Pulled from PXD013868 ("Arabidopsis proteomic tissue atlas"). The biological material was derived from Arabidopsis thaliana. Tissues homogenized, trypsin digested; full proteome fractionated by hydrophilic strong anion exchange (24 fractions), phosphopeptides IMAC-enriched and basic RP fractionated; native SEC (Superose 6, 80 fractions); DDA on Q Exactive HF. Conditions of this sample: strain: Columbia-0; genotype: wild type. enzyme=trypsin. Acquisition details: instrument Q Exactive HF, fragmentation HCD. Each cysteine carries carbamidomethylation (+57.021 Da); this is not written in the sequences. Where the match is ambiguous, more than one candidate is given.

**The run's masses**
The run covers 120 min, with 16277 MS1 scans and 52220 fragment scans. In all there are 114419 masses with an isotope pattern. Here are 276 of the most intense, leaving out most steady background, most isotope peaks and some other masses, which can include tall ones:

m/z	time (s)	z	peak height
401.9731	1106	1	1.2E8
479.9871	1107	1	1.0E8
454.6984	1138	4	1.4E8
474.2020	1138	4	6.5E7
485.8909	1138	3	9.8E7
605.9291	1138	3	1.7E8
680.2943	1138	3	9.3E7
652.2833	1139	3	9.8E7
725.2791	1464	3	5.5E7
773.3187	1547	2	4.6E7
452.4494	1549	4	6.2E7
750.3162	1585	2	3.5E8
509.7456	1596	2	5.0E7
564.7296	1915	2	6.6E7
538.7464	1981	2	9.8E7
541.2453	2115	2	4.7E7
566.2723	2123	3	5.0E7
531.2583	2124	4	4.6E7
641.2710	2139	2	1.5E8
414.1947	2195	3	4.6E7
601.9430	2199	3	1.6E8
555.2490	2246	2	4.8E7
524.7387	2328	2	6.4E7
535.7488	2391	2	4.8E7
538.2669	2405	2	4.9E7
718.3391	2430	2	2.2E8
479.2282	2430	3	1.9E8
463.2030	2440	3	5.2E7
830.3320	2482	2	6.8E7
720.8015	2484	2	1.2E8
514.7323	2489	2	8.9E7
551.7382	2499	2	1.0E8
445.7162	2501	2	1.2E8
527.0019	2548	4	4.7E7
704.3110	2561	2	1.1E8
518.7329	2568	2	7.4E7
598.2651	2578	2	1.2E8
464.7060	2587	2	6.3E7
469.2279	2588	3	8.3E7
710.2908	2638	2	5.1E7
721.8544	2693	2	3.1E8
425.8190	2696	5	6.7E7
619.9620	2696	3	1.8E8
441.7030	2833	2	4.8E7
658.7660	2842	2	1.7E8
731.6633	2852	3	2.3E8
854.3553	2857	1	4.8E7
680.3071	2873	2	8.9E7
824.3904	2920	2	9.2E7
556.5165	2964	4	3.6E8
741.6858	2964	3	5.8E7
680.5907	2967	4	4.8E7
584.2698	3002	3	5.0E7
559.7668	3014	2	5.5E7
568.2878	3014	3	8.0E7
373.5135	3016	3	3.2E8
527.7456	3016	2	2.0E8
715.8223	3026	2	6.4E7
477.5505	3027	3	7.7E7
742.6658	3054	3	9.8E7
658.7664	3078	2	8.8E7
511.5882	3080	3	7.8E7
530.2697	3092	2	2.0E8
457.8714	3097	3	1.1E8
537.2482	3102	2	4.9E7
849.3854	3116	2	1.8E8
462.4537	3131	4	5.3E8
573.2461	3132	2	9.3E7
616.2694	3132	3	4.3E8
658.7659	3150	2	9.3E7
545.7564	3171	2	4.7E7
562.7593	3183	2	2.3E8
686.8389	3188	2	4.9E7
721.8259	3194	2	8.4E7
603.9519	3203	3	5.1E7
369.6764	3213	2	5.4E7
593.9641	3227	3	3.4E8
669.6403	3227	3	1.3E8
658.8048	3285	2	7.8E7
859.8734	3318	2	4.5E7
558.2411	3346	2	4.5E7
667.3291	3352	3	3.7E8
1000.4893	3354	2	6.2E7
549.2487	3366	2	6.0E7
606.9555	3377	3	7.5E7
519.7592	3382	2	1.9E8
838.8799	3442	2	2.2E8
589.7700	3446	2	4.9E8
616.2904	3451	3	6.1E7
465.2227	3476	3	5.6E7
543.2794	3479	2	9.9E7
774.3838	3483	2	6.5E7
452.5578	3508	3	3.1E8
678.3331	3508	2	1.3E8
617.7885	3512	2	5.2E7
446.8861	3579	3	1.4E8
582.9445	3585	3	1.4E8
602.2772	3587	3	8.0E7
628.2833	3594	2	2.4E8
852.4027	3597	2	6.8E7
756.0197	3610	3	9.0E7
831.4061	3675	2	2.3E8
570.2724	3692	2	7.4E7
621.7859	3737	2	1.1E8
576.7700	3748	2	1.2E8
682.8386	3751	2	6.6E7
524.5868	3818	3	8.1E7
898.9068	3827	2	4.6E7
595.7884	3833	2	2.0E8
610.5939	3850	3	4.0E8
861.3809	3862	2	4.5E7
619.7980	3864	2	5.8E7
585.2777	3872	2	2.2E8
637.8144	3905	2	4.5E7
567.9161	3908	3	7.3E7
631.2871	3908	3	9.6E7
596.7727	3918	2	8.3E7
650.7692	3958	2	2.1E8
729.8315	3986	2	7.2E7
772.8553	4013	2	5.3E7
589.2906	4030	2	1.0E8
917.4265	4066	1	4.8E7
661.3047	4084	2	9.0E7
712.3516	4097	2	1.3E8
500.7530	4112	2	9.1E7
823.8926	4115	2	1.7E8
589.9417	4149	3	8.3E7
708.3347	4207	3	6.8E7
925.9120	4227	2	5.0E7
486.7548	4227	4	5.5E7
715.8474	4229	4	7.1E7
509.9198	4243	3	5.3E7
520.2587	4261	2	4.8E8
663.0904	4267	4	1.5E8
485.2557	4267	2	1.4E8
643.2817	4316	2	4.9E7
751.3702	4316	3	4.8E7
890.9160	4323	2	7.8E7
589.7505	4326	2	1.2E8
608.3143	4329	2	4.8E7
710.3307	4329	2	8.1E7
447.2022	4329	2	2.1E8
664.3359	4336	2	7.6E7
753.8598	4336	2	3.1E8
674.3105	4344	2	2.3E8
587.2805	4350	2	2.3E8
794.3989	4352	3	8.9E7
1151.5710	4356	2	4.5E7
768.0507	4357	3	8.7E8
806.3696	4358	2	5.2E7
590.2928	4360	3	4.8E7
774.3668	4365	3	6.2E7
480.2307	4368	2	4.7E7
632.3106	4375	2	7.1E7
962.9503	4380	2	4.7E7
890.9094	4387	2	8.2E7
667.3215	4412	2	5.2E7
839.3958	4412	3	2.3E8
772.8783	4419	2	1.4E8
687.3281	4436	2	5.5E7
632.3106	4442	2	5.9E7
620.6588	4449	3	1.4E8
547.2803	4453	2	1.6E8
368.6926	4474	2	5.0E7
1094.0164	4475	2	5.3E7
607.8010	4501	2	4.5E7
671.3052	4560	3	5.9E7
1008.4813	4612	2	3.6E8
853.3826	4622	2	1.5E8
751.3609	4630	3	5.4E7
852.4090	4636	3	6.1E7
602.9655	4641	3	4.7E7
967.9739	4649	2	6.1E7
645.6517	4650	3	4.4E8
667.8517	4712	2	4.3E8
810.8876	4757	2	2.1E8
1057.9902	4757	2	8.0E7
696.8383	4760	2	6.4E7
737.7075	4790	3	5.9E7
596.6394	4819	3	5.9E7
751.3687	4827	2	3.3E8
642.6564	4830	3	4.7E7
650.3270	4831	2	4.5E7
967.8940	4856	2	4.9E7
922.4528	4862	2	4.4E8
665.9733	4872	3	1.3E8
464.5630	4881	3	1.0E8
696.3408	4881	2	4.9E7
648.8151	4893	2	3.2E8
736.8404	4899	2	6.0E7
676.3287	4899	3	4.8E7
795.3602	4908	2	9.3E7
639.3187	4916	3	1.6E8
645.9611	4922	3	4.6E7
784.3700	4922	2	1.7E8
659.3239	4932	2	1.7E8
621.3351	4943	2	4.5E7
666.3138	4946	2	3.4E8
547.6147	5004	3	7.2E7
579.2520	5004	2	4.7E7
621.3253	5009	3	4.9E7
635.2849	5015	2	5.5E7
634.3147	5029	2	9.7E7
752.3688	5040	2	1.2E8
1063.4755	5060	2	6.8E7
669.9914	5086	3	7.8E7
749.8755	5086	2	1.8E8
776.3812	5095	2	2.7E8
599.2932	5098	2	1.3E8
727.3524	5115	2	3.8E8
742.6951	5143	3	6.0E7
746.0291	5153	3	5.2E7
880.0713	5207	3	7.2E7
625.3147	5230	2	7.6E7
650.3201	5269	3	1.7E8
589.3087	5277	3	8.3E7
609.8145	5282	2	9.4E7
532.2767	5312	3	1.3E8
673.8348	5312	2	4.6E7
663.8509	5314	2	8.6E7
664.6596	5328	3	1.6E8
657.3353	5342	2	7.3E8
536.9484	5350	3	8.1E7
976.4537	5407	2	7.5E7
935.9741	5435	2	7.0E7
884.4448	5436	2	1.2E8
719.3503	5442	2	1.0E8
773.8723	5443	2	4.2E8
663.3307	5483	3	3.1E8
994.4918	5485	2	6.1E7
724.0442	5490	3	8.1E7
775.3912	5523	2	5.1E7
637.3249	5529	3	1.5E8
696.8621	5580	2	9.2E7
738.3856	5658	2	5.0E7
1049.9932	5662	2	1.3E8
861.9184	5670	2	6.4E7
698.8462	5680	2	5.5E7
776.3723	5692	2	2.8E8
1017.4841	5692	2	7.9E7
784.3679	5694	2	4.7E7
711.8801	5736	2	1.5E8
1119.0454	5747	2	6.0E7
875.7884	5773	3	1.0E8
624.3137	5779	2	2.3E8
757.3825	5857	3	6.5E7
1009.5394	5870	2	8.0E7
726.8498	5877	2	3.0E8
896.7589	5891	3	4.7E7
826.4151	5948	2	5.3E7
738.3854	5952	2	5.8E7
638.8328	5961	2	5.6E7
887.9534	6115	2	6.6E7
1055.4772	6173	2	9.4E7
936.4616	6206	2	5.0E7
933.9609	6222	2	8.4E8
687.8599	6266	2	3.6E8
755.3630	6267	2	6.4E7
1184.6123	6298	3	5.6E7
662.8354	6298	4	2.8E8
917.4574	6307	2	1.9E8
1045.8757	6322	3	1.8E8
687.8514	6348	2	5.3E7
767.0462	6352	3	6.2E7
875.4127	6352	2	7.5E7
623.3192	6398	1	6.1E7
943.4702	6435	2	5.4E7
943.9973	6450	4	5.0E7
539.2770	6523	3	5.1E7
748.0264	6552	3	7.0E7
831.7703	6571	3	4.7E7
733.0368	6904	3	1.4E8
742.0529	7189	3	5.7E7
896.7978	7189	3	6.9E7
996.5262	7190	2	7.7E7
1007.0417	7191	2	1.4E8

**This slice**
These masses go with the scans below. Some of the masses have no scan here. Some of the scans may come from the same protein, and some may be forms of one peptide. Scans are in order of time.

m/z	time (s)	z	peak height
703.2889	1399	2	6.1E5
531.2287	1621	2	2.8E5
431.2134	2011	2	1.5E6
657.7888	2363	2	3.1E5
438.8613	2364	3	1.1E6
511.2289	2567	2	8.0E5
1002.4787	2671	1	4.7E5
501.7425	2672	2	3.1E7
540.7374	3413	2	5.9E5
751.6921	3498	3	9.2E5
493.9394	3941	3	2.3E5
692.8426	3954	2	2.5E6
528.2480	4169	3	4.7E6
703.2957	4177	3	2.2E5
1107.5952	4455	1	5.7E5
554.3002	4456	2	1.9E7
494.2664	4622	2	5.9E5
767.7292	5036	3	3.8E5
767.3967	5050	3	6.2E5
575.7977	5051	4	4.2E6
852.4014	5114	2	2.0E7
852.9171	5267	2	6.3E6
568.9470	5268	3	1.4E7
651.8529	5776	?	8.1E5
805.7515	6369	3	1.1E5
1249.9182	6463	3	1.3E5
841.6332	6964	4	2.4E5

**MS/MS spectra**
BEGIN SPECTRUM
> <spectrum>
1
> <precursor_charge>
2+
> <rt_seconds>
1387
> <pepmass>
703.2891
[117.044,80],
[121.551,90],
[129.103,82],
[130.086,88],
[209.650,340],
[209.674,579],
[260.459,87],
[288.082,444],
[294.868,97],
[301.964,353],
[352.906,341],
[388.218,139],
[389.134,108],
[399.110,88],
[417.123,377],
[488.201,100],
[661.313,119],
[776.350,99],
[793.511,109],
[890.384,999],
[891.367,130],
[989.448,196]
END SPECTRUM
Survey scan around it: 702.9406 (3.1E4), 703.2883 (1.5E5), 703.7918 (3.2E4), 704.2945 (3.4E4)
Likeliest peptide: DGDEVNDDSAGPSK
P(correct): 0.90
Fragment matches:
- y1-H2O, 129.103
- y1-NH3, 130.086
- b3, 288.082
- y4, 388.218
- b4-H2O, 399.110
- b4, 417.123
- y7, 661.313
- y8, 776.350
- y9, 890.384
- y10, 989.448

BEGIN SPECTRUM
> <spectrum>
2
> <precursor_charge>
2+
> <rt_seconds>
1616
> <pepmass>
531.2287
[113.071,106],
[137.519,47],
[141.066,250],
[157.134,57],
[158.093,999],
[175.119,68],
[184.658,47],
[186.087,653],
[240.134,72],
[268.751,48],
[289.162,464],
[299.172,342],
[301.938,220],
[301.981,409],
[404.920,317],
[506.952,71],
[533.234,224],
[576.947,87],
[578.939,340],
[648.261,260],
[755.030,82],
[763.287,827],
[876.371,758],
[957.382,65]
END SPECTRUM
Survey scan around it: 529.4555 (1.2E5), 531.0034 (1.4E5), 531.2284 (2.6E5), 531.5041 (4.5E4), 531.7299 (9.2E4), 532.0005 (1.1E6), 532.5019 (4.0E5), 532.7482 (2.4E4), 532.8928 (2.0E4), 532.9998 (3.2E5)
Likeliest peptide: NALDDEDNR
P(correct): 0.99
Fragment matches:
- a2, 158.093
- y1, 175.119
- b2, 186.087
- y2, 289.162
- b3, 299.172
- y4, 533.234
- y5, 648.261
- y6, 763.287
- y7, 876.371

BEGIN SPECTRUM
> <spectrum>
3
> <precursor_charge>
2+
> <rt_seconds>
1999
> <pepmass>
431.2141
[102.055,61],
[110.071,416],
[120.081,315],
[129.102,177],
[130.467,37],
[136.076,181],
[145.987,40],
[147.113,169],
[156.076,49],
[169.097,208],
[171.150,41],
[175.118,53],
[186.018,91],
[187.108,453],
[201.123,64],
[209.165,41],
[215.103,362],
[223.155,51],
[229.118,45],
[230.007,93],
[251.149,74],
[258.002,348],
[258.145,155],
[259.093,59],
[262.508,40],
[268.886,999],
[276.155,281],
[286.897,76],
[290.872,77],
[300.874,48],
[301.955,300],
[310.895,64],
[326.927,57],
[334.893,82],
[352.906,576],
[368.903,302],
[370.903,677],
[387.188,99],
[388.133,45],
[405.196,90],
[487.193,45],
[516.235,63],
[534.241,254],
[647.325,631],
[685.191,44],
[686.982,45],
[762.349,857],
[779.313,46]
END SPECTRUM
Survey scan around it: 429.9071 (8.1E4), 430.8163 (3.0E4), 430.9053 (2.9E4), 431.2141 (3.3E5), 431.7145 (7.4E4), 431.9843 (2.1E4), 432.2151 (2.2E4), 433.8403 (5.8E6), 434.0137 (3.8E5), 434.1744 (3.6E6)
Likeliest peptide: VDLEEEK
P(correct): 0.98
Fragment matches:
- immonium E, 102.055
- y1-H2O, 129.102
- y1, 147.113
- a2, 187.108
- b2, 215.103
- y2-H2O, 258.145
- y2, 276.155
- y3-H2O, 387.188
- internal-EEE, 388.133
- y3, 405.196
- y4-H2O, 516.235
- y4, 534.241
- y5, 647.325
- y6, 762.349

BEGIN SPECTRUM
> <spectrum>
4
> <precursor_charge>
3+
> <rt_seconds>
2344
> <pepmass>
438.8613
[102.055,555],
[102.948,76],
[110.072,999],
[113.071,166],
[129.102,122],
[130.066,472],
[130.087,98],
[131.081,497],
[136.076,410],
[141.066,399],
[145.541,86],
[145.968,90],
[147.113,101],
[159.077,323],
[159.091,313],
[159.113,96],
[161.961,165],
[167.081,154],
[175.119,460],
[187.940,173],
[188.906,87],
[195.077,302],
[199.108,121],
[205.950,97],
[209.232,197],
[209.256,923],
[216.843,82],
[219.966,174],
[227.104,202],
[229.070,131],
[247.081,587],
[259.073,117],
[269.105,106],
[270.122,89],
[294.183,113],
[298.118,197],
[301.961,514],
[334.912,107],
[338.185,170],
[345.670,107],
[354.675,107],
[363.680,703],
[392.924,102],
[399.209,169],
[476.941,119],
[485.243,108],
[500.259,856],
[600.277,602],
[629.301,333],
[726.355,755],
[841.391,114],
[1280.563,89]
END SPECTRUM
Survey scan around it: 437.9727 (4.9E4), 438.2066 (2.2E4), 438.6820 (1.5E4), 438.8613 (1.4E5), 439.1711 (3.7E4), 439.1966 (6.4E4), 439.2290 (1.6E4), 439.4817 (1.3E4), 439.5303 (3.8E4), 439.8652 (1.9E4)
Likeliest peptide: GTEWDPETSHR
P(correct): 0.99
Fragment matches:
- immonium E, 102.055
- immonium H, 110.072
- a2, 131.081
- b2-H2O, 141.066
- b2, 159.077
- immonium W, 159.091
- y1, 175.119
- internal-PE-CO, 199.108
- internal-PE, 227.104
- y6-H2O(2+), 354.675
- y6(2+), 363.680
- y3, 399.209
- y4, 500.259
- y5, 629.301
- y6, 726.355

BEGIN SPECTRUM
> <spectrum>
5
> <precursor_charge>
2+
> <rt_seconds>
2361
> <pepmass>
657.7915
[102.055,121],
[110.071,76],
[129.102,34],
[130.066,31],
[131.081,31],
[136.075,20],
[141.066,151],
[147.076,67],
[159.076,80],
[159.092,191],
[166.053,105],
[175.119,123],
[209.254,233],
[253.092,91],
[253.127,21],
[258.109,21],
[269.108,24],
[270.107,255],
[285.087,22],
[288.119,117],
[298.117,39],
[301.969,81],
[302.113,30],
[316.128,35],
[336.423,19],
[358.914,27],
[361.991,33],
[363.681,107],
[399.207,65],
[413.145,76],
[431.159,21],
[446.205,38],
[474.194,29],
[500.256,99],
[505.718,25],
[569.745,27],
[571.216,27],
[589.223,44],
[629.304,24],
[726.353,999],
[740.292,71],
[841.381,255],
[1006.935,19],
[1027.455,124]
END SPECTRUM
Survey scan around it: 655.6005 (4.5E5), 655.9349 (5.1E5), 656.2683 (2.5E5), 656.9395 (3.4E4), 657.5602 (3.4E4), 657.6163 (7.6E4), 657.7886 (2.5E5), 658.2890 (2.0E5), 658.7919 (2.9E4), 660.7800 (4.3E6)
The same neutral mass as scan 4, in a different charge state and at about the same time. The peaks in common include that scan's b2, y1, y3, y4, y5, y6 and y6(2+).
Likeliest peptide: GTEWDPETSHR
P(correct): 0.99
Fragment matches:
- immonium E, 102.055
- immonium H, 110.071
- a2, 131.081
- b2-H2O, 141.066
- b2, 159.076
- immonium W, 159.092
- y1, 175.119
- b3-H2O, 270.107
- b3, 288.119
- internal-EW-H2O, 298.117
- internal-WD, 302.113
- internal-EW, 316.128
- y6(2+), 363.681
- y3, 399.207
- internal-EWD-H2O, 413.145
- internal-EWD, 431.159
- a4, 446.205
- b4, 474.194
- y4, 500.256
- y8-NH3(2+), 505.718
- y9-H2O(2+), 569.745
- b5-H2O, 571.216
- b5, 589.223
- y5, 629.304
- y6, 726.353
- y7, 841.381
- y8, 1027.455

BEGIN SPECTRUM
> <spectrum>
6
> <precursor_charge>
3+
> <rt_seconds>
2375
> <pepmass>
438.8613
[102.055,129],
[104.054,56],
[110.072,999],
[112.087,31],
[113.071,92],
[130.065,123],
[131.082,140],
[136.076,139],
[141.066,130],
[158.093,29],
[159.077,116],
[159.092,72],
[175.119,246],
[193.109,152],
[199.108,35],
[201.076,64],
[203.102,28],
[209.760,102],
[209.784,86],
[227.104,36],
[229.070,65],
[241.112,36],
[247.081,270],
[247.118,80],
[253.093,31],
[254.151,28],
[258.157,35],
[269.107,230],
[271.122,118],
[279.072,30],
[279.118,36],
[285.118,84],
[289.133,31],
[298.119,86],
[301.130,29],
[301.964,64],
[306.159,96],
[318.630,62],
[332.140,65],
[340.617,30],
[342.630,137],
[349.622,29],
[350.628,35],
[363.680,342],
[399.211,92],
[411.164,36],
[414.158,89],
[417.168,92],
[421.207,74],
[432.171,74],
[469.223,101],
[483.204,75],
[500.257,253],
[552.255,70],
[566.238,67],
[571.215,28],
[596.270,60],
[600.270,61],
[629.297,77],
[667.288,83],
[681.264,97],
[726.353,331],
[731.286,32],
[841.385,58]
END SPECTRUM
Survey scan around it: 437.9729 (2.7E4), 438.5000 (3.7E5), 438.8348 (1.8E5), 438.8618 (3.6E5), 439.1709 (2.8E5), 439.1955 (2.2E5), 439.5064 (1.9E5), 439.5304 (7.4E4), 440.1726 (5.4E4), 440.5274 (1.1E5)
Same precursor as scan 4. Recurring here: that scan's b2, y1, y3, y4, y5, y6 and y6(2+).
Likeliest peptide: GTEWDPETSHR
P(correct): 0.99
Fragment matches:
- immonium E, 102.055
- immonium H, 110.072
- immonium R-NH3, 112.087
- a2, 131.082
- b2-H2O, 141.066
- y1-NH3, 158.093
- b2, 159.077
- immonium W, 159.092
- y1, 175.119
- internal-PE-CO, 199.108
- internal-PE, 227.104
- y6(2+), 363.680
- y3, 399.211
- y4, 500.257
- b5-H2O, 571.215
- y5, 629.297
- y6, 726.353
- y7, 841.385

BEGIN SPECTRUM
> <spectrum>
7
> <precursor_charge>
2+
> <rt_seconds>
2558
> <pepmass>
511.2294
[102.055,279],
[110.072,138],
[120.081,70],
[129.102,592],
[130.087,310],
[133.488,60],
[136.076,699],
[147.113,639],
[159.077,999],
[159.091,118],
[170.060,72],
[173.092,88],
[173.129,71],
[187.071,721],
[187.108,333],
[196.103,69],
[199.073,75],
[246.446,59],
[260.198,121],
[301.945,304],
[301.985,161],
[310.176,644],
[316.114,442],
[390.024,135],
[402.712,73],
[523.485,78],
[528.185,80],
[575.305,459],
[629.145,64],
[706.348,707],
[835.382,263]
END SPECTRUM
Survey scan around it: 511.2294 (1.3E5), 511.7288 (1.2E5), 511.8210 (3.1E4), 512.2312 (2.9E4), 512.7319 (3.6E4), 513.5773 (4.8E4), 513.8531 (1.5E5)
Likeliest peptide: DAEMGEELK
P(correct): 0.99
Fragment matches:
- immonium E, 102.055
- y1-H2O, 129.102
- y1-NH3, 130.087
- y1, 147.113
- a2, 159.077
- b2, 187.071
- y2, 260.198
- b3, 316.114
- y5, 575.305
- y6, 706.348
- y7, 835.382

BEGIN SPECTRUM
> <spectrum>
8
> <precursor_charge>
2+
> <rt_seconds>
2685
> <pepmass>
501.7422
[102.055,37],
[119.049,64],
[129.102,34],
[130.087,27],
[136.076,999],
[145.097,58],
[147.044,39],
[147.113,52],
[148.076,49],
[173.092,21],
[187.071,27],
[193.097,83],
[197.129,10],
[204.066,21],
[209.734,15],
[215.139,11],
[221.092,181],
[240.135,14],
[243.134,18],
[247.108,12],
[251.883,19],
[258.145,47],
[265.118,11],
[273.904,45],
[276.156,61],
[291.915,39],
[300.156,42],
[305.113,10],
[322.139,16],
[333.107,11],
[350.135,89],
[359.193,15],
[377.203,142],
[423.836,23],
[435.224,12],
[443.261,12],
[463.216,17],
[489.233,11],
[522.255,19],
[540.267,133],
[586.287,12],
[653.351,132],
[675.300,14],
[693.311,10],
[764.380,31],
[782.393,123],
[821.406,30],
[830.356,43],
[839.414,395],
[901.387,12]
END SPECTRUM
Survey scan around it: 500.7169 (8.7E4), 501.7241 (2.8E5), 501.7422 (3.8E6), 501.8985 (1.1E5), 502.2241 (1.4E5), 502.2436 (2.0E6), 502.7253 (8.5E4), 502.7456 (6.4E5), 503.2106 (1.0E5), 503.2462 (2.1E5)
Likeliest peptide: YGELYTEK
P(correct): 0.99
Fragment matches:
- immonium E, 102.055
- y1-H2O, 129.102
- y1-NH3, 130.087
- immonium Y, 136.076
- y1, 147.113
- internal-GE, 187.071
- a2, 193.097
- internal-EL-CO, 215.139
- b2, 221.092
- internal-EL, 243.134
- internal-YT-H2O, 247.108
- y2-H2O, 258.145
- internal-YT, 265.118
- y2, 276.156
- internal-GEL, 300.156
- a3, 322.139
- b3, 350.135
- y3-H2O, 359.193
- y3, 377.203
- a4, 435.224
- b4, 463.216
- y4-H2O, 522.255
- y4, 540.267
- y5, 653.351
- y6-H2O, 764.380
- y6, 782.393
- y7-H2O, 821.406
- y7, 839.414

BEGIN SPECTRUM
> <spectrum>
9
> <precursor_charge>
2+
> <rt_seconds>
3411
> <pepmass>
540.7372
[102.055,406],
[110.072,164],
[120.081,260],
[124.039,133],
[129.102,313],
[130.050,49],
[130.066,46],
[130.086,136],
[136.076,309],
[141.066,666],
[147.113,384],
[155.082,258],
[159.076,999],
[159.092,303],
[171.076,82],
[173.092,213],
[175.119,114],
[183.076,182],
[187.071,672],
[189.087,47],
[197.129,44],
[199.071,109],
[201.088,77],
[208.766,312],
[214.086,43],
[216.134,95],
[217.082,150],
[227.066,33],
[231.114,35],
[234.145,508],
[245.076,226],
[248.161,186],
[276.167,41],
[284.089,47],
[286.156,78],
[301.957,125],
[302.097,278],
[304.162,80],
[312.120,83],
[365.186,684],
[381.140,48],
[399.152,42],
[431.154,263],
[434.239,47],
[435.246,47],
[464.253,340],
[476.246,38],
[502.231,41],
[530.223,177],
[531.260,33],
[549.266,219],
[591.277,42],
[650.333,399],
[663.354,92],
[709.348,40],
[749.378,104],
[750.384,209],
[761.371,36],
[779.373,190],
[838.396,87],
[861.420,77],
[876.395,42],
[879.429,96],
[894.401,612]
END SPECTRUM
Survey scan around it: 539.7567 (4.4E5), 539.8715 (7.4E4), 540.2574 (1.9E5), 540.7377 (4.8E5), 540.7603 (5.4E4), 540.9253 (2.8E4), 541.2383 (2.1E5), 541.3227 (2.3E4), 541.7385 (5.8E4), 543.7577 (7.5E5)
Likeliest peptide: GEDEWVMSK
P(correct): 0.99
Fragment matches:
- immonium E, 102.055
- y1-H2O, 129.102
- y1-NH3, 130.086
- y1, 147.113
- a2, 159.076
- immonium W, 159.092
- b2, 187.071
- y2-H2O, 216.134
- internal-ED-CO, 217.082
- internal-ED-H2O, 227.066
- internal-VM, 231.114
- y2, 234.145
- internal-ED, 245.076
- b3-H2O, 284.089
- internal-WV, 286.156
- b3, 302.097
- y3, 365.186
- internal-DEW, 431.154
- y4, 464.253
- internal-DEWV, 530.223
- y5, 650.333
- y6-H2O, 761.371
- y6, 779.373
- y7-H2O, 876.395
- y7, 894.401

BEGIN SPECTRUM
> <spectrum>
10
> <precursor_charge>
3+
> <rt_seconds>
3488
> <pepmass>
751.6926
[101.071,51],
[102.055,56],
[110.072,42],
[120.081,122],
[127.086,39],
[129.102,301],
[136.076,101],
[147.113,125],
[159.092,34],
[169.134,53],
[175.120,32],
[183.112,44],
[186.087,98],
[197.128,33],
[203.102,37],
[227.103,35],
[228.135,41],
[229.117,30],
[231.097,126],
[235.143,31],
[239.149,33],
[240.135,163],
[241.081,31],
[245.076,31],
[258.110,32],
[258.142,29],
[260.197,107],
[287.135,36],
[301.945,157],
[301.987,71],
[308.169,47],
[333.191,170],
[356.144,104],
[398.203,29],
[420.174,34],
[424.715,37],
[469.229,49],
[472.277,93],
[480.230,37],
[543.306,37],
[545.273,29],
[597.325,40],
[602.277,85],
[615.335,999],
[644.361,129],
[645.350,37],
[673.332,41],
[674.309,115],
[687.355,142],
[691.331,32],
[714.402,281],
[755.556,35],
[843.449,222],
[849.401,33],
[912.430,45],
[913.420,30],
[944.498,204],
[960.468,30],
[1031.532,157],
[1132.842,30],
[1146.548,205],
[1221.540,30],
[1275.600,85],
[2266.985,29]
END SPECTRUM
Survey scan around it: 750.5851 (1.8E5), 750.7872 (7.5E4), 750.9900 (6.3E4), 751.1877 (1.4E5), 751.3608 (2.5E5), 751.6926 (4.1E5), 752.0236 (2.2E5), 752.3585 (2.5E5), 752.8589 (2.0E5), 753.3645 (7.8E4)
Likeliest peptide: QKGTFETGQEDSTEVPEELK via the M+1 peak
P(correct): 0.99
Fragment matches:
- a1, 101.071
- immonium E, 102.055
- b2-H2O(2+), 120.081
- y1-H2O, 129.102
- y1, 147.113
- internal-VP-CO, 169.134
- internal-GQ, 186.087
- internal-VP, 197.128
- internal-ET-CO, 203.102
- internal-PE, 227.103
- internal-EV, 229.117
- internal-ET, 231.097
- b2-H2O, 239.149
- b2-NH3, 240.135
- internal-ED, 245.076
- internal-QE, 258.110
- y2, 260.197
- internal-TGQ, 287.135
- y5(2+), 308.169
- internal-PEE, 356.144
- b4-NH3, 398.203
- internal-PEEL, 469.229
- b9-H2O(2+), 480.230
- b5-NH3, 545.273
- y5-H2O, 597.325
- b11-H2O(2+), 602.277
- y5, 615.335
- b6-H2O, 673.332
- b6-NH3, 674.309
- b6, 691.331
- y6, 714.402
- y7, 843.449
- b8, 849.401
- y8, 944.498
- y9, 1031.532
- y10, 1146.548
- b11, 1221.540
- y11, 1275.600

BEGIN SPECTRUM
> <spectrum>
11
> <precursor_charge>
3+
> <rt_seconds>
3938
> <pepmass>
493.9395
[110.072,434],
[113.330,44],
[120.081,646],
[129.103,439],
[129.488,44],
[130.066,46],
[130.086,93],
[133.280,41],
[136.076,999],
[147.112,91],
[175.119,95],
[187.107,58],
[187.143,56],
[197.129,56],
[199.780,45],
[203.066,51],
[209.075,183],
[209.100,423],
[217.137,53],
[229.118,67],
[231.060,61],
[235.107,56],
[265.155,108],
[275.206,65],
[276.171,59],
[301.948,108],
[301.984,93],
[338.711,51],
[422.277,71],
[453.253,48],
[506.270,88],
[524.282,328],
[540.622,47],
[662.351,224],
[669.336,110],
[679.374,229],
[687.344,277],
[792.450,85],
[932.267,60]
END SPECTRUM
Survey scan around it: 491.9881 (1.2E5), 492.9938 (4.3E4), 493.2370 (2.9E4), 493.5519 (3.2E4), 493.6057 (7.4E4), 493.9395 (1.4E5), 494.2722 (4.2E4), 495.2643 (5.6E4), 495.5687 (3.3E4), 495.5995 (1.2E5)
Likeliest peptide: HTLTAYIQEFKK via the M+1 peak
P(correct): 0.99
Fragment matches:
- immonium H, 110.072
- immonium F, 120.081
- y1-H2O, 129.103
- y1-NH3, 130.086
- immonium Y, 136.076
- y1, 147.112
- internal-AY, 235.107
- y2, 275.206
- internal-FK, 276.171
- y3, 422.277
- b5-H2O, 506.270
- b5, 524.282
- y5-NH3, 662.351
- b6-H2O, 669.336
- y5, 679.374
- b6, 687.344
- y6, 792.450

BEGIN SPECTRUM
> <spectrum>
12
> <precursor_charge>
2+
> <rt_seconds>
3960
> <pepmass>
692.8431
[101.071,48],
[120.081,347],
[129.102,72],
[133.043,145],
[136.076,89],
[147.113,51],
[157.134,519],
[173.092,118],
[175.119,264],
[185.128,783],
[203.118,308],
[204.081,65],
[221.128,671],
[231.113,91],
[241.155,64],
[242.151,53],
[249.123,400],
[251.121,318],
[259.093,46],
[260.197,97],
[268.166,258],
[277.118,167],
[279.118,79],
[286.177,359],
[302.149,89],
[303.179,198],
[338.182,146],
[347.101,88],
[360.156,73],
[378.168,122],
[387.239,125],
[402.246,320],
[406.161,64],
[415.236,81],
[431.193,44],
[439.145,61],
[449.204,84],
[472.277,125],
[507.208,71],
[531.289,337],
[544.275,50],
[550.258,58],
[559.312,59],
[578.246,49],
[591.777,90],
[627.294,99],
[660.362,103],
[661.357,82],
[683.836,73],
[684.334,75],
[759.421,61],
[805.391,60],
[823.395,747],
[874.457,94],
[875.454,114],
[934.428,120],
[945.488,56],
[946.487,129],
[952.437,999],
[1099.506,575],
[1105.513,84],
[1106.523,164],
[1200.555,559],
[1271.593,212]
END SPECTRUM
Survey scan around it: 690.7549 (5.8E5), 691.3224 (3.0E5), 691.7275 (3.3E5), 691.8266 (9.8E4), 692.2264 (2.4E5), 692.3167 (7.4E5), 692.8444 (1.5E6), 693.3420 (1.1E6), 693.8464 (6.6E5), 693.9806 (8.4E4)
Likeliest peptide: IATFEEYEVQR
P(correct): 0.99
Fragment matches:
- immonium Q, 101.071
- immonium F, 120.081
- immonium Y, 136.076
- a2, 157.134
- internal-AT, 173.092
- y1, 175.119
- b2, 185.128
- internal-TF-CO, 221.128
- internal-TF-H2O, 231.113
- internal-TF, 249.123
- internal-EE, 259.093
- b3-H2O, 268.166
- internal-FE, 277.118
- b3, 286.177
- y2, 303.179
- internal-TFE-H2O, 360.156
- internal-TFE, 378.168
- y3, 402.246
- internal-FEE, 406.161
- b4-H2O, 415.236
- internal-ATFE, 449.204
- internal-TFEE, 507.208
- y4, 531.289
- b5-H2O, 544.275
- y8(2+), 550.258
- y9-H2O(2+), 591.777
- y10-H2O(2+), 627.294
- parent-H2O(2+), 683.836
- parent-NH3(2+), 684.334
- y6-H2O, 805.391
- y6, 823.395
- y7-H2O, 934.428
- y7, 952.437
- y8, 1099.506
- y9, 1200.555
- y10, 1271.593

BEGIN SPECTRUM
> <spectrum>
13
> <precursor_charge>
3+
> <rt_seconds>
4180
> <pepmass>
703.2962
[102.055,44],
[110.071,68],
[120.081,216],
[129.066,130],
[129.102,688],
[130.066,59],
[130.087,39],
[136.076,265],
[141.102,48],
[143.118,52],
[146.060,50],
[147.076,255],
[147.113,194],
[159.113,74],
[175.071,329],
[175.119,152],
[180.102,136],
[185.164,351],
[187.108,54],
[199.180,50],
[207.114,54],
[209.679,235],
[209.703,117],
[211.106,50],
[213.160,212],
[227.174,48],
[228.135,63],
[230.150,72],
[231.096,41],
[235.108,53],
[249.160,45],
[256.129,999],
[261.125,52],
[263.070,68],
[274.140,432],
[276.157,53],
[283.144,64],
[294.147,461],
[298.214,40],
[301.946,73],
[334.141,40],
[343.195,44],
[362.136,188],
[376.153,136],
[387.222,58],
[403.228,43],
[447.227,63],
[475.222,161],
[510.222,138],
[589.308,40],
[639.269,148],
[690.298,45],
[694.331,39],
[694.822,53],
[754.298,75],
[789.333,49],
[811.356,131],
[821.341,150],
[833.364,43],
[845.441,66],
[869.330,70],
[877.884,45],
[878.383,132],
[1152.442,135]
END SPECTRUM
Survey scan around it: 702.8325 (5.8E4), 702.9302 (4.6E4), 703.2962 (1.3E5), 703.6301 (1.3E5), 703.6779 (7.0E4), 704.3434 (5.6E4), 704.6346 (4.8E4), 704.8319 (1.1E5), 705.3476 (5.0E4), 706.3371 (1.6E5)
Likeliest peptide: unassigned

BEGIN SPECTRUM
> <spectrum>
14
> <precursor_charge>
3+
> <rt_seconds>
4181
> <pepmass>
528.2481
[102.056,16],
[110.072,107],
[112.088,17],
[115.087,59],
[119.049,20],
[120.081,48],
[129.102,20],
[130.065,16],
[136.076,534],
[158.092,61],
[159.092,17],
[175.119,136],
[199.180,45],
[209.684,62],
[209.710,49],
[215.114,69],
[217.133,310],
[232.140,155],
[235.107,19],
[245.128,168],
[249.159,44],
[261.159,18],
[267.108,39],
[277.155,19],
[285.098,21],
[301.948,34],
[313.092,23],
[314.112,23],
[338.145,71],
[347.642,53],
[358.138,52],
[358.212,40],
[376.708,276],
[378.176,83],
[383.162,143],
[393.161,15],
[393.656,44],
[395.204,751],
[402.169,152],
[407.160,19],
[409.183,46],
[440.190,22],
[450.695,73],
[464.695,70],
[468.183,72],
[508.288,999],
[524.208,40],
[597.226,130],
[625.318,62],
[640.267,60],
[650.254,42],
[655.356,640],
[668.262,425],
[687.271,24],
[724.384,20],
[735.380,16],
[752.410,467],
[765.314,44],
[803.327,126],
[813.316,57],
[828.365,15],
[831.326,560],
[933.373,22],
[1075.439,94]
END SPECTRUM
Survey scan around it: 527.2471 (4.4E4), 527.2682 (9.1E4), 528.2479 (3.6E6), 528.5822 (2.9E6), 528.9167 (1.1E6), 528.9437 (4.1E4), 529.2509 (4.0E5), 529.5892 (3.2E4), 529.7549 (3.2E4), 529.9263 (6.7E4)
Likeliest peptide: GSDAHEAYPFLYGR
P(correct): 0.99
Fragment matches:
- immonium E, 102.056
- immonium H, 110.072
- immonium R-NH3, 112.088
- immonium F, 120.081
- immonium Y, 136.076
- y1-NH3, 158.092
- y1, 175.119
- y2-NH3, 215.114
- internal-PF-CO, 217.133
- y2, 232.140
- internal-AY, 235.107
- internal-PF, 245.128
- internal-LY-CO, 249.159
- internal-FL, 261.159
- internal-HE, 267.108
- internal-LY, 277.155
- internal-AHE, 338.145
- internal-PFL, 358.212
- y6(2+), 376.708
- y3-NH3, 378.176
- y3, 395.204
- b8-H2O(2+), 407.160
- internal-AHEA, 409.183
- a5, 440.190
- b9(2+), 464.695
- b5, 468.183
- y4, 508.288
- b6, 597.226
- a7, 640.267
- b7-H2O, 650.254
- y5, 655.356
- b7, 668.262
- y6-NH3, 735.380
- y6, 752.410
- a8, 803.327
- b8-H2O, 813.316
- b8, 831.326
- b10, 1075.439

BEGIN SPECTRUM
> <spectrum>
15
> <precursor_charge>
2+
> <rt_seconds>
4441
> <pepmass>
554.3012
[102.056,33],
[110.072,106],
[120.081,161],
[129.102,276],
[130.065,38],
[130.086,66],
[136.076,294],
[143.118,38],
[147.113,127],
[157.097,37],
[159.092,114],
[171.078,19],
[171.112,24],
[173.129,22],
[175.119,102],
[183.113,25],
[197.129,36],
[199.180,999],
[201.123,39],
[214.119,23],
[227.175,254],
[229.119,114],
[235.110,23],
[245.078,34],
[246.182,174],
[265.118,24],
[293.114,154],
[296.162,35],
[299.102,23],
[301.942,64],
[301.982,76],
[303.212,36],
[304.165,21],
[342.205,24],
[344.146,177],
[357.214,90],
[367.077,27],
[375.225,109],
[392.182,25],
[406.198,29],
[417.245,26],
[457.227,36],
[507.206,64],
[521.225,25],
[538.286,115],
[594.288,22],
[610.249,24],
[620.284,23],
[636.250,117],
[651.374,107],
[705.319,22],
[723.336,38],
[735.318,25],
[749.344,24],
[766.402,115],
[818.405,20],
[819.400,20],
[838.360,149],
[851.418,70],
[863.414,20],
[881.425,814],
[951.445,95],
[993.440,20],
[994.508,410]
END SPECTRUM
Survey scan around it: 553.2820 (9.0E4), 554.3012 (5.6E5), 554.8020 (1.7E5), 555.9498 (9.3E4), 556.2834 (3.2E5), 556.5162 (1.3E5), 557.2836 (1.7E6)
Likeliest peptide: ILDDLYEVK
P(correct): 0.99
Fragment matches:
- immonium E, 102.056
- y1-H2O, 129.102
- y1-NH3, 130.086
- immonium Y, 136.076
- y1, 147.113
- a2, 199.180
- internal-LD-CO, 201.123
- b2, 227.175
- internal-LD, 229.119
- y2, 246.182
- internal-YE-CO, 265.118
- internal-YE, 293.114
- b3, 342.205
- internal-LDD, 344.146
- y3-H2O, 357.214
- y3, 375.225
- internal-DLY, 392.182
- internal-LYE, 406.198
- b4, 457.227
- internal-DDLY, 507.206
- internal-DLYE, 521.225
- y4, 538.286
- y5, 651.374
- y6, 766.402
- y7-H2O, 863.414
- y7, 881.425
- y8, 994.508

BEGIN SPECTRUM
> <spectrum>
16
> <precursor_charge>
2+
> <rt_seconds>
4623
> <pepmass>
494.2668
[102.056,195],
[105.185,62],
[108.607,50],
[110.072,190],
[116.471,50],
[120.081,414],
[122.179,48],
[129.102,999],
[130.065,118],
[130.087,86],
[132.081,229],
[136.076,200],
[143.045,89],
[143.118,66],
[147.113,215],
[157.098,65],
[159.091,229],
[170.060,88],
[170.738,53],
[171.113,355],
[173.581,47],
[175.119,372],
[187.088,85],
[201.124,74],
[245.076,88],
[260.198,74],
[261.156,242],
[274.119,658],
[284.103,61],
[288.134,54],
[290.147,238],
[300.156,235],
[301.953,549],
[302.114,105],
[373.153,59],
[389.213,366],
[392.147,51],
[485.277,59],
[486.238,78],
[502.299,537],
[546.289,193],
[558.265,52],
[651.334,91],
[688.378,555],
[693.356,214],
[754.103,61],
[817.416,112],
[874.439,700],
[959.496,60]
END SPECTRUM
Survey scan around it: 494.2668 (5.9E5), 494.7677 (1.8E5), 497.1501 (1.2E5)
Likeliest peptide: LGEWLVDR
P(correct): 0.99
Fragment matches:
- immonium E, 102.056
- a2, 143.118
- immonium W, 159.091
- b2, 171.113
- y1, 175.119
- y2, 290.147
- b3, 300.156
- internal-GEW, 373.153
- y3, 389.213
- y4-NH3, 485.277
- b4, 486.238
- y4, 502.299
- y5, 688.378
- y6, 817.416
- y7, 874.439

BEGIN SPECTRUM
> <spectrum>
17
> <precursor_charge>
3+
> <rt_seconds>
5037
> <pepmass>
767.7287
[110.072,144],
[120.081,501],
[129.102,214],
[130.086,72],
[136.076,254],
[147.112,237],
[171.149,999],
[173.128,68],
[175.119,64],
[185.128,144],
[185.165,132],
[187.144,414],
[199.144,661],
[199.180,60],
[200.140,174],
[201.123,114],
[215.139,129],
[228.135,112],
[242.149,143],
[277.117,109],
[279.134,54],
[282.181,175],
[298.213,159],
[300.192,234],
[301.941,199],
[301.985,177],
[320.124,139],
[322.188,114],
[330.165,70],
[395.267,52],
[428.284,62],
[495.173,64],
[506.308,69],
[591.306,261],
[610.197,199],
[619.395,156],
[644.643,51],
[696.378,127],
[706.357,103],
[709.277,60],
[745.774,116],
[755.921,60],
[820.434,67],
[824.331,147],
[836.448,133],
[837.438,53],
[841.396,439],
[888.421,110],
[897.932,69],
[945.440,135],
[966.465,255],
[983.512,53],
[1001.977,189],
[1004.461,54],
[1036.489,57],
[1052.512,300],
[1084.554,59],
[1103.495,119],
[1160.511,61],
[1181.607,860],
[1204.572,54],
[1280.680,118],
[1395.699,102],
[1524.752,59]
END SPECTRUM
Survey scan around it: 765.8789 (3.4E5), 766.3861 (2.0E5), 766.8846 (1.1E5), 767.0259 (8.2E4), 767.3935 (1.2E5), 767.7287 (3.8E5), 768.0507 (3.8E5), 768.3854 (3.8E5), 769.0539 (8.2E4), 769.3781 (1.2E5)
Likeliest peptide: LALAHLPEEERTEDAFVGFR via the M+1 peak
P(correct): 0.90
Fragment matches:
- immonium H, 110.072
- immonium F, 120.081
- y1, 175.119
- b2, 185.128
- b3, 298.213
- y2, 322.188
- b5, 506.308
- b6, 619.395
- y6, 696.378
- y14(2+), 841.396
- y15(2+), 897.932
- y16(2+), 966.465
- y17(2+), 1001.977

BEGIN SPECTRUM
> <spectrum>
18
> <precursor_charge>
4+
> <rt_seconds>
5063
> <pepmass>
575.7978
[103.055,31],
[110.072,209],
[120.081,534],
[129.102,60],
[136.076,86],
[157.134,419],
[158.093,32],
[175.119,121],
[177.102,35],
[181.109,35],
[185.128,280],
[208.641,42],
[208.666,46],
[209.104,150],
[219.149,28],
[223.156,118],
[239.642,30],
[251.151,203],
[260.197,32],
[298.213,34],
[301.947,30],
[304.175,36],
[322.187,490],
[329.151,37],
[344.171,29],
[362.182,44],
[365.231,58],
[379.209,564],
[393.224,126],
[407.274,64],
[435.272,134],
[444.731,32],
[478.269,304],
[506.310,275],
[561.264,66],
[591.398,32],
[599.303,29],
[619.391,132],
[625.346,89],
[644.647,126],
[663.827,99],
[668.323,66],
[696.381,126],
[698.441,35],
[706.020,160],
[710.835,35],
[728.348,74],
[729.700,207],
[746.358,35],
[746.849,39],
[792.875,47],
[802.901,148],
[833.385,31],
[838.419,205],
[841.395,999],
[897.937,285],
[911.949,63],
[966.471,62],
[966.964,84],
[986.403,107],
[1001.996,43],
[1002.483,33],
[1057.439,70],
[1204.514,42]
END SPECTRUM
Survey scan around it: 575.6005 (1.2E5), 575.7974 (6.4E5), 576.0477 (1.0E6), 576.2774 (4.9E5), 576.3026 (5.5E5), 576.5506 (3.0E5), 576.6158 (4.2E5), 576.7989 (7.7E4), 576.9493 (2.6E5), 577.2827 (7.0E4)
Likeliest peptide: LALAHLPEEERTEDAFVGFR
P(correct): 0.99
Fragment matches:
- immonium H, 110.072
- immonium F, 120.081
- a2, 157.134
- y1-NH3, 158.093
- y1, 175.119
- internal-AH-CO, 181.109
- b2, 185.128
- internal-AH, 209.104
- internal-HL-CO, 223.156
- y4(2+), 239.642
- internal-HL, 251.151
- b3, 298.213
- y2-H2O, 304.175
- y2, 322.187
- y3-NH3, 362.182
- y3, 379.209
- internal-ALAH, 393.224
- internal-LAHL, 435.272
- b5, 506.310
- y14(3+), 561.264
- a6, 591.398
- y10(2+), 599.303
- b6, 619.391
- y5, 625.346
- y16(3+), 644.647
- y11(2+), 663.827
- y17(3+), 668.323
- y6, 696.381
- b7-H2O, 698.441
- y18(3+), 706.020
- y12(2+), 728.348
- y19(3+), 729.700
- y13(2+), 792.875
- b14(2+), 802.901
- b15(2+), 838.419
- y14(2+), 841.395
- y15(2+), 897.937
- b16(2+), 911.949
- y16(2+), 966.471

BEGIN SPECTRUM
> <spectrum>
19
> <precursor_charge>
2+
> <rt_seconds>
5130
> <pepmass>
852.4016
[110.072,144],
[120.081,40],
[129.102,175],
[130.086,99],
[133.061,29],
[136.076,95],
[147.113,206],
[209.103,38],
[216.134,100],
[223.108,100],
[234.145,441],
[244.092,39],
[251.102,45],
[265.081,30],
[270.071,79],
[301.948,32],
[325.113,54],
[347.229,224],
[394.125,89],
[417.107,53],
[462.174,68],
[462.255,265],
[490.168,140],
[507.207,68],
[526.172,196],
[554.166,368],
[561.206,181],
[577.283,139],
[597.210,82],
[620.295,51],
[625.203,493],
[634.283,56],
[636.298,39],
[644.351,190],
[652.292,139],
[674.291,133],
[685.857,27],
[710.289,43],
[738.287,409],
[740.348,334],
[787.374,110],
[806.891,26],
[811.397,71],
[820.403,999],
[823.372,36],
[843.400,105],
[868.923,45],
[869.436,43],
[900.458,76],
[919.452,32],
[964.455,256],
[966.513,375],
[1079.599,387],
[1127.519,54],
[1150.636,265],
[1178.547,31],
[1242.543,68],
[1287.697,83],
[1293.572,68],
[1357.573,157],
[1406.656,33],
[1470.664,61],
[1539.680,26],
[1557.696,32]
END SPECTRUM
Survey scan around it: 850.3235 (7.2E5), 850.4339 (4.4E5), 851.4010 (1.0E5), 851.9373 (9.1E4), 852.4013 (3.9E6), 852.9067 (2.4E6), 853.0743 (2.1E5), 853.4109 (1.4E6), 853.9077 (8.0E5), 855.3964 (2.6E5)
Likeliest peptide: DN[Ammonia-loss]GM[Oxidation]HALIIYDDLSK
P(correct): 0.70
Fragment matches:
- immonium H, 110.072
- y1-H2O, 129.102
- y1-NH3, 130.086
- immonium Y, 136.076
- y1, 147.113
- internal-HA, 209.103
- y2-H2O, 216.134
- y2, 234.145
- b3, 270.071
- y3, 347.229
- internal-YDD, 394.125
- b4, 417.107
- y4, 462.255
- b5-CH4SO, 490.168
- internal-IYDD, 507.207
- a5, 526.172
- b5, 554.166
- b6-CH4SO, 561.206
- y5, 577.283
- a6, 597.210
- b6, 625.203
- y11(2+), 644.351
- b7-CH4SO, 674.291
- a7, 710.289
- b7, 738.287
- y6, 740.348
- b8-CH4SO, 787.374
- parent-CH4SO(2+), 820.403
- parent-H2O(2+), 843.400
- b9-CH4SO, 900.458
- b9, 964.455
- y8, 966.513
- y9, 1079.599
- b10, 1127.519
- y10, 1150.636
- b11-CH4SO, 1178.547
- b11, 1242.543
- y11, 1287.697
- b12-CH4SO, 1293.572
- b12, 1357.573
- b13-CH4SO, 1406.656
- b13, 1470.664
- b14-H2O, 1539.680
- b14, 1557.696

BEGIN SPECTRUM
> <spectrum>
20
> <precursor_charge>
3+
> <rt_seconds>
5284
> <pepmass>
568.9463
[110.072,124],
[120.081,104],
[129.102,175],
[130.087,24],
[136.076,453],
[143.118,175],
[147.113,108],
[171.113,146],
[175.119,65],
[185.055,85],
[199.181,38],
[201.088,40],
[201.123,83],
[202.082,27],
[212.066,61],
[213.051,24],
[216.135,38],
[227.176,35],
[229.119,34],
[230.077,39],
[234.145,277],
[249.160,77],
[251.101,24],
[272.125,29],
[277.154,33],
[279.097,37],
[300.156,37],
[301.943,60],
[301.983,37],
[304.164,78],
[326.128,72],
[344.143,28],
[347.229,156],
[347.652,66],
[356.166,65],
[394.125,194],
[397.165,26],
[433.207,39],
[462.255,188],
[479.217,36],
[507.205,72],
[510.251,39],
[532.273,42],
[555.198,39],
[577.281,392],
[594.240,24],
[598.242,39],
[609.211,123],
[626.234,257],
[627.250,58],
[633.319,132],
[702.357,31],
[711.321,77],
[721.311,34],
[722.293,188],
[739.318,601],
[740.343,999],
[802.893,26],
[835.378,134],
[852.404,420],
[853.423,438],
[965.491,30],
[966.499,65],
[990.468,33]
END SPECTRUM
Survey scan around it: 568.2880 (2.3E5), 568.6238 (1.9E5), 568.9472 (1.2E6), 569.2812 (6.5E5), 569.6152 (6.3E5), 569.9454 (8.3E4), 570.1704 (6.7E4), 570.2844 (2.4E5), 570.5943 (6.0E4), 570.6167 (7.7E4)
Likeliest peptide: DNGMHALIIYDDLSK
P(correct): 0.99
Fragment matches:
- immonium H, 110.072
- y1-H2O, 129.102
- y1-NH3, 130.087
- immonium Y, 136.076
- y1, 147.113
- internal-LI-CO, 199.181
- internal-LS, 201.123
- a2, 202.082
- b2-H2O, 212.066
- b2-NH3, 213.051
- y2-H2O, 216.135
- internal-LI, 227.176
- internal-DL, 229.119
- b2, 230.077
- y2, 234.145
- internal-IY-CO, 249.160
- internal-YD-CO, 251.101
- internal-IY, 277.154
- internal-YD, 279.097
- internal-GMH, 326.128
- internal-DDL, 344.143
- y3, 347.229
- internal-YDD, 394.125
- internal-GMHA, 397.165
- y4, 462.255
- internal-IYDD, 507.205
- b5, 555.198
- y5, 577.281
- a6, 598.242
- b6-NH3, 609.211
- b6, 626.234
- a7, 711.321
- b7-H2O, 721.311
- b7-NH3, 722.293
- b7, 739.318
- y6, 740.343
- b8-NH3, 835.378
- b8, 852.404
- y7, 853.423
- b9, 965.491
Another precursor seems to contribute: VAEAVDKDELTVEER (3+), giving b2 171.113, y1 175.119, b3 300.156, y2 304.164, y3 433.207, y4 532.273, y5 633.319, y8 990.468

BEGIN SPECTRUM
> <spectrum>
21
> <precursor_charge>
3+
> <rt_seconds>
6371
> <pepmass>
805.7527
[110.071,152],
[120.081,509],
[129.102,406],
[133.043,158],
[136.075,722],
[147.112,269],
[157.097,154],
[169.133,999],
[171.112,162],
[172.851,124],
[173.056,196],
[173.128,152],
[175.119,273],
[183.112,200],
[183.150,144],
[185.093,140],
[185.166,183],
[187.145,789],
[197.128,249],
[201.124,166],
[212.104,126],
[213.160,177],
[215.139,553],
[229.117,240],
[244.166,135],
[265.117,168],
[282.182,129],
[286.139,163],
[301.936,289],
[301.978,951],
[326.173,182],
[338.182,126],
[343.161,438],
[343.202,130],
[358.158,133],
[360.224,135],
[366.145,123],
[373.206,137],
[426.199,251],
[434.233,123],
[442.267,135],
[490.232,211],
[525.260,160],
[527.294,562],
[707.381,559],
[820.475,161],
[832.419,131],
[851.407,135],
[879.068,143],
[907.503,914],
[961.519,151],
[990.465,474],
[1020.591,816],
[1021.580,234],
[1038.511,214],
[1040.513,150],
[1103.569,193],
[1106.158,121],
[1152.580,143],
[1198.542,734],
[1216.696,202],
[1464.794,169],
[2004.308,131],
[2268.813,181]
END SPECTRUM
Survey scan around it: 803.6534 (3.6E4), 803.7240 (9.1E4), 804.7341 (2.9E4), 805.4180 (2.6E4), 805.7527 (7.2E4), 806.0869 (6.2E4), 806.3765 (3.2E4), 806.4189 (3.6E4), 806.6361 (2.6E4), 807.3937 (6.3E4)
Likeliest peptide: TLDEISHELCPVLSIQQLYR via the M+1 peak
P(correct): 0.90
Fragment matches:
- immonium H, 110.071
- immonium C(cam), 133.043
- immonium Y, 136.075
- y1, 175.119
- a2, 187.145
- b2-H2O, 197.128
- b2, 215.139
- y2, 338.182
- y3-NH3, 434.233
- internal-LSIQ, 442.267
- y5, 707.381
- y6, 820.475
- y7, 907.503
- y8, 1020.591
- b9, 1038.511
- b10, 1198.542
- y10, 1216.696

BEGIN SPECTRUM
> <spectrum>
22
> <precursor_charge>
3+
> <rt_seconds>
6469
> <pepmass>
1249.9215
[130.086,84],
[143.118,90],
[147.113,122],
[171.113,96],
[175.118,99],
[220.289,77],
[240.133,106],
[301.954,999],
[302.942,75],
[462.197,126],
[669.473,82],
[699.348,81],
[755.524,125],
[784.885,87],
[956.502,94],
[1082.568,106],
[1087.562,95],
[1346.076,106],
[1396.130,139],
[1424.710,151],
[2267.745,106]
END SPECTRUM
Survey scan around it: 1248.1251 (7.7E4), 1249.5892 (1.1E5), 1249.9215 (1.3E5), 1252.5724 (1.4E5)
Likeliest peptide: unassigned

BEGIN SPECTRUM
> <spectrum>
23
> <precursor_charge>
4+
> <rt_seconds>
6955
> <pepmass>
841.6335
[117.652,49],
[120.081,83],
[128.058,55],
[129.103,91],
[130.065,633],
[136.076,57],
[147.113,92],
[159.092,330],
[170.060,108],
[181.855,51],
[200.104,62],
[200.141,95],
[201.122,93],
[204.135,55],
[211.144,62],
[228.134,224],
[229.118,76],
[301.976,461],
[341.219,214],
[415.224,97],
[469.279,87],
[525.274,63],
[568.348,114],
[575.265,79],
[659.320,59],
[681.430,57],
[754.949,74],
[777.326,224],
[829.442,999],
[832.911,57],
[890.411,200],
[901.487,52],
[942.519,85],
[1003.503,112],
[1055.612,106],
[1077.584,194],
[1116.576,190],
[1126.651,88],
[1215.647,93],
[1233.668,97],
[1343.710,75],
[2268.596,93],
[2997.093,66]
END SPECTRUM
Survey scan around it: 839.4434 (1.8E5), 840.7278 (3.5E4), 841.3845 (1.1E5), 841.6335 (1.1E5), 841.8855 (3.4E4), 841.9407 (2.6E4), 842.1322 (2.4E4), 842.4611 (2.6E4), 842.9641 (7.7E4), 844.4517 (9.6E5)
Likeliest peptide: unidentified

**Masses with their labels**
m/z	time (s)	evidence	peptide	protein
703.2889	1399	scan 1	DGDEVNDDSAGPSK	Uncharacterized protein (A0A654EBN1)
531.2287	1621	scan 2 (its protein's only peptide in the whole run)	NALDDEDNR	Protein kinase superfamily protein (F4K946) (rests on one peptide)
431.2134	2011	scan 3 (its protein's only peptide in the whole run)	VDLEEEK	XI-E (rests on one peptide)
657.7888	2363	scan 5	GTEWDPETSHR	FTSHI4
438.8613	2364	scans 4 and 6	GTEWDPETSHR	FTSHI4
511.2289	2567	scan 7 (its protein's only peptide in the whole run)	DAEMGEELK	FIPS5 (rests on one peptide)
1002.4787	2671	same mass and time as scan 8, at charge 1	YGELYTEK	NCER2
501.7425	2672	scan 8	YGELYTEK	NCER2
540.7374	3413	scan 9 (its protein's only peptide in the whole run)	GEDEWVMSK	GAUT14 (rests on one peptide)
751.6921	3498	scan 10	QKGTFETGQEDSTEVPEELK via the M+1 peak	FTSHI4
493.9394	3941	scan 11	HTLTAYIQEFKK via the M+1 peak	NCER2
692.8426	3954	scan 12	IATFEEYEVQR	NCER2
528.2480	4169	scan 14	GSDAHEAYPFLYGR	Uncharacterized protein (A0A654EBN1)
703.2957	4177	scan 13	unlabelled	-
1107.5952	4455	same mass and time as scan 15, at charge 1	ILDDLYEVK	At5g06830
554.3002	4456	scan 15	ILDDLYEVK	At5g06830
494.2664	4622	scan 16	LGEWLVDR	At5g06830
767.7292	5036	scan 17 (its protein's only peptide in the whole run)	LALAHLPEEERTEDAFVGFR via the M+1 peak	ABA2 (rests on one peptide)
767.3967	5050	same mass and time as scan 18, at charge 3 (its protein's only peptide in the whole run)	LALAHLPEEERTEDAFVGFR	ABA2 (rests on one peptide)
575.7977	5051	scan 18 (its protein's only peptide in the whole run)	LALAHLPEEERTEDAFVGFR	ABA2 (rests on one peptide)
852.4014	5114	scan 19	DN[Ammonia-loss]GM[Oxidation]HALIIYDDLSK (uncertain)	ATPA, if the peptide is right
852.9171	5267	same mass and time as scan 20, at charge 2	DNGMHALIIYDDLSK	ATPA
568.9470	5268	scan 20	DNGMHALIIYDDLSK	ATPA
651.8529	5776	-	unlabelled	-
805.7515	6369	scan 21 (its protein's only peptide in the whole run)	TLDEISHELCPVLSIQQLYR via the M+1 peak	XI-E (rests on one peptide)
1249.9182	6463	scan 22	unlabelled	-
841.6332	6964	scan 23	unlabelled	-

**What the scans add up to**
- Scans 1 and 14: 2 peptides of Uncharacterized protein (AN1_LOCUS1855, A0A654EBN1). These scans cover residues 514-527 and 531-544 of its 958 residues.
- Scans 3 and 21: 2 peptides of Myosin-11 (XI-E, F4HWY6). These scans cover residues 916-922 and 1424-1443 of its 1529 residues.
- Scans 4, 5, 6 and 10: 2 peptides of Probable inactive ATP-dependent zinc metalloprotease FTSHI 4, chloroplastic (FTSHI4, F4KF14). These scans cover residues 137-147 and 562-581 of its 855 residues.
- Scans 8, 11 and 12: 3 peptides of Neutral ceramidase 2 (NCER2, Q304B9). These scans cover residues 102-109, 563-573 and 584-595 of its 757 residues.
- Scans 15 and 16: 2 peptides of CDK5RAP3 protein homolog (At5g06830, Q9FG23). These scans cover residues 19-26 and 386-394 of its 549 residues.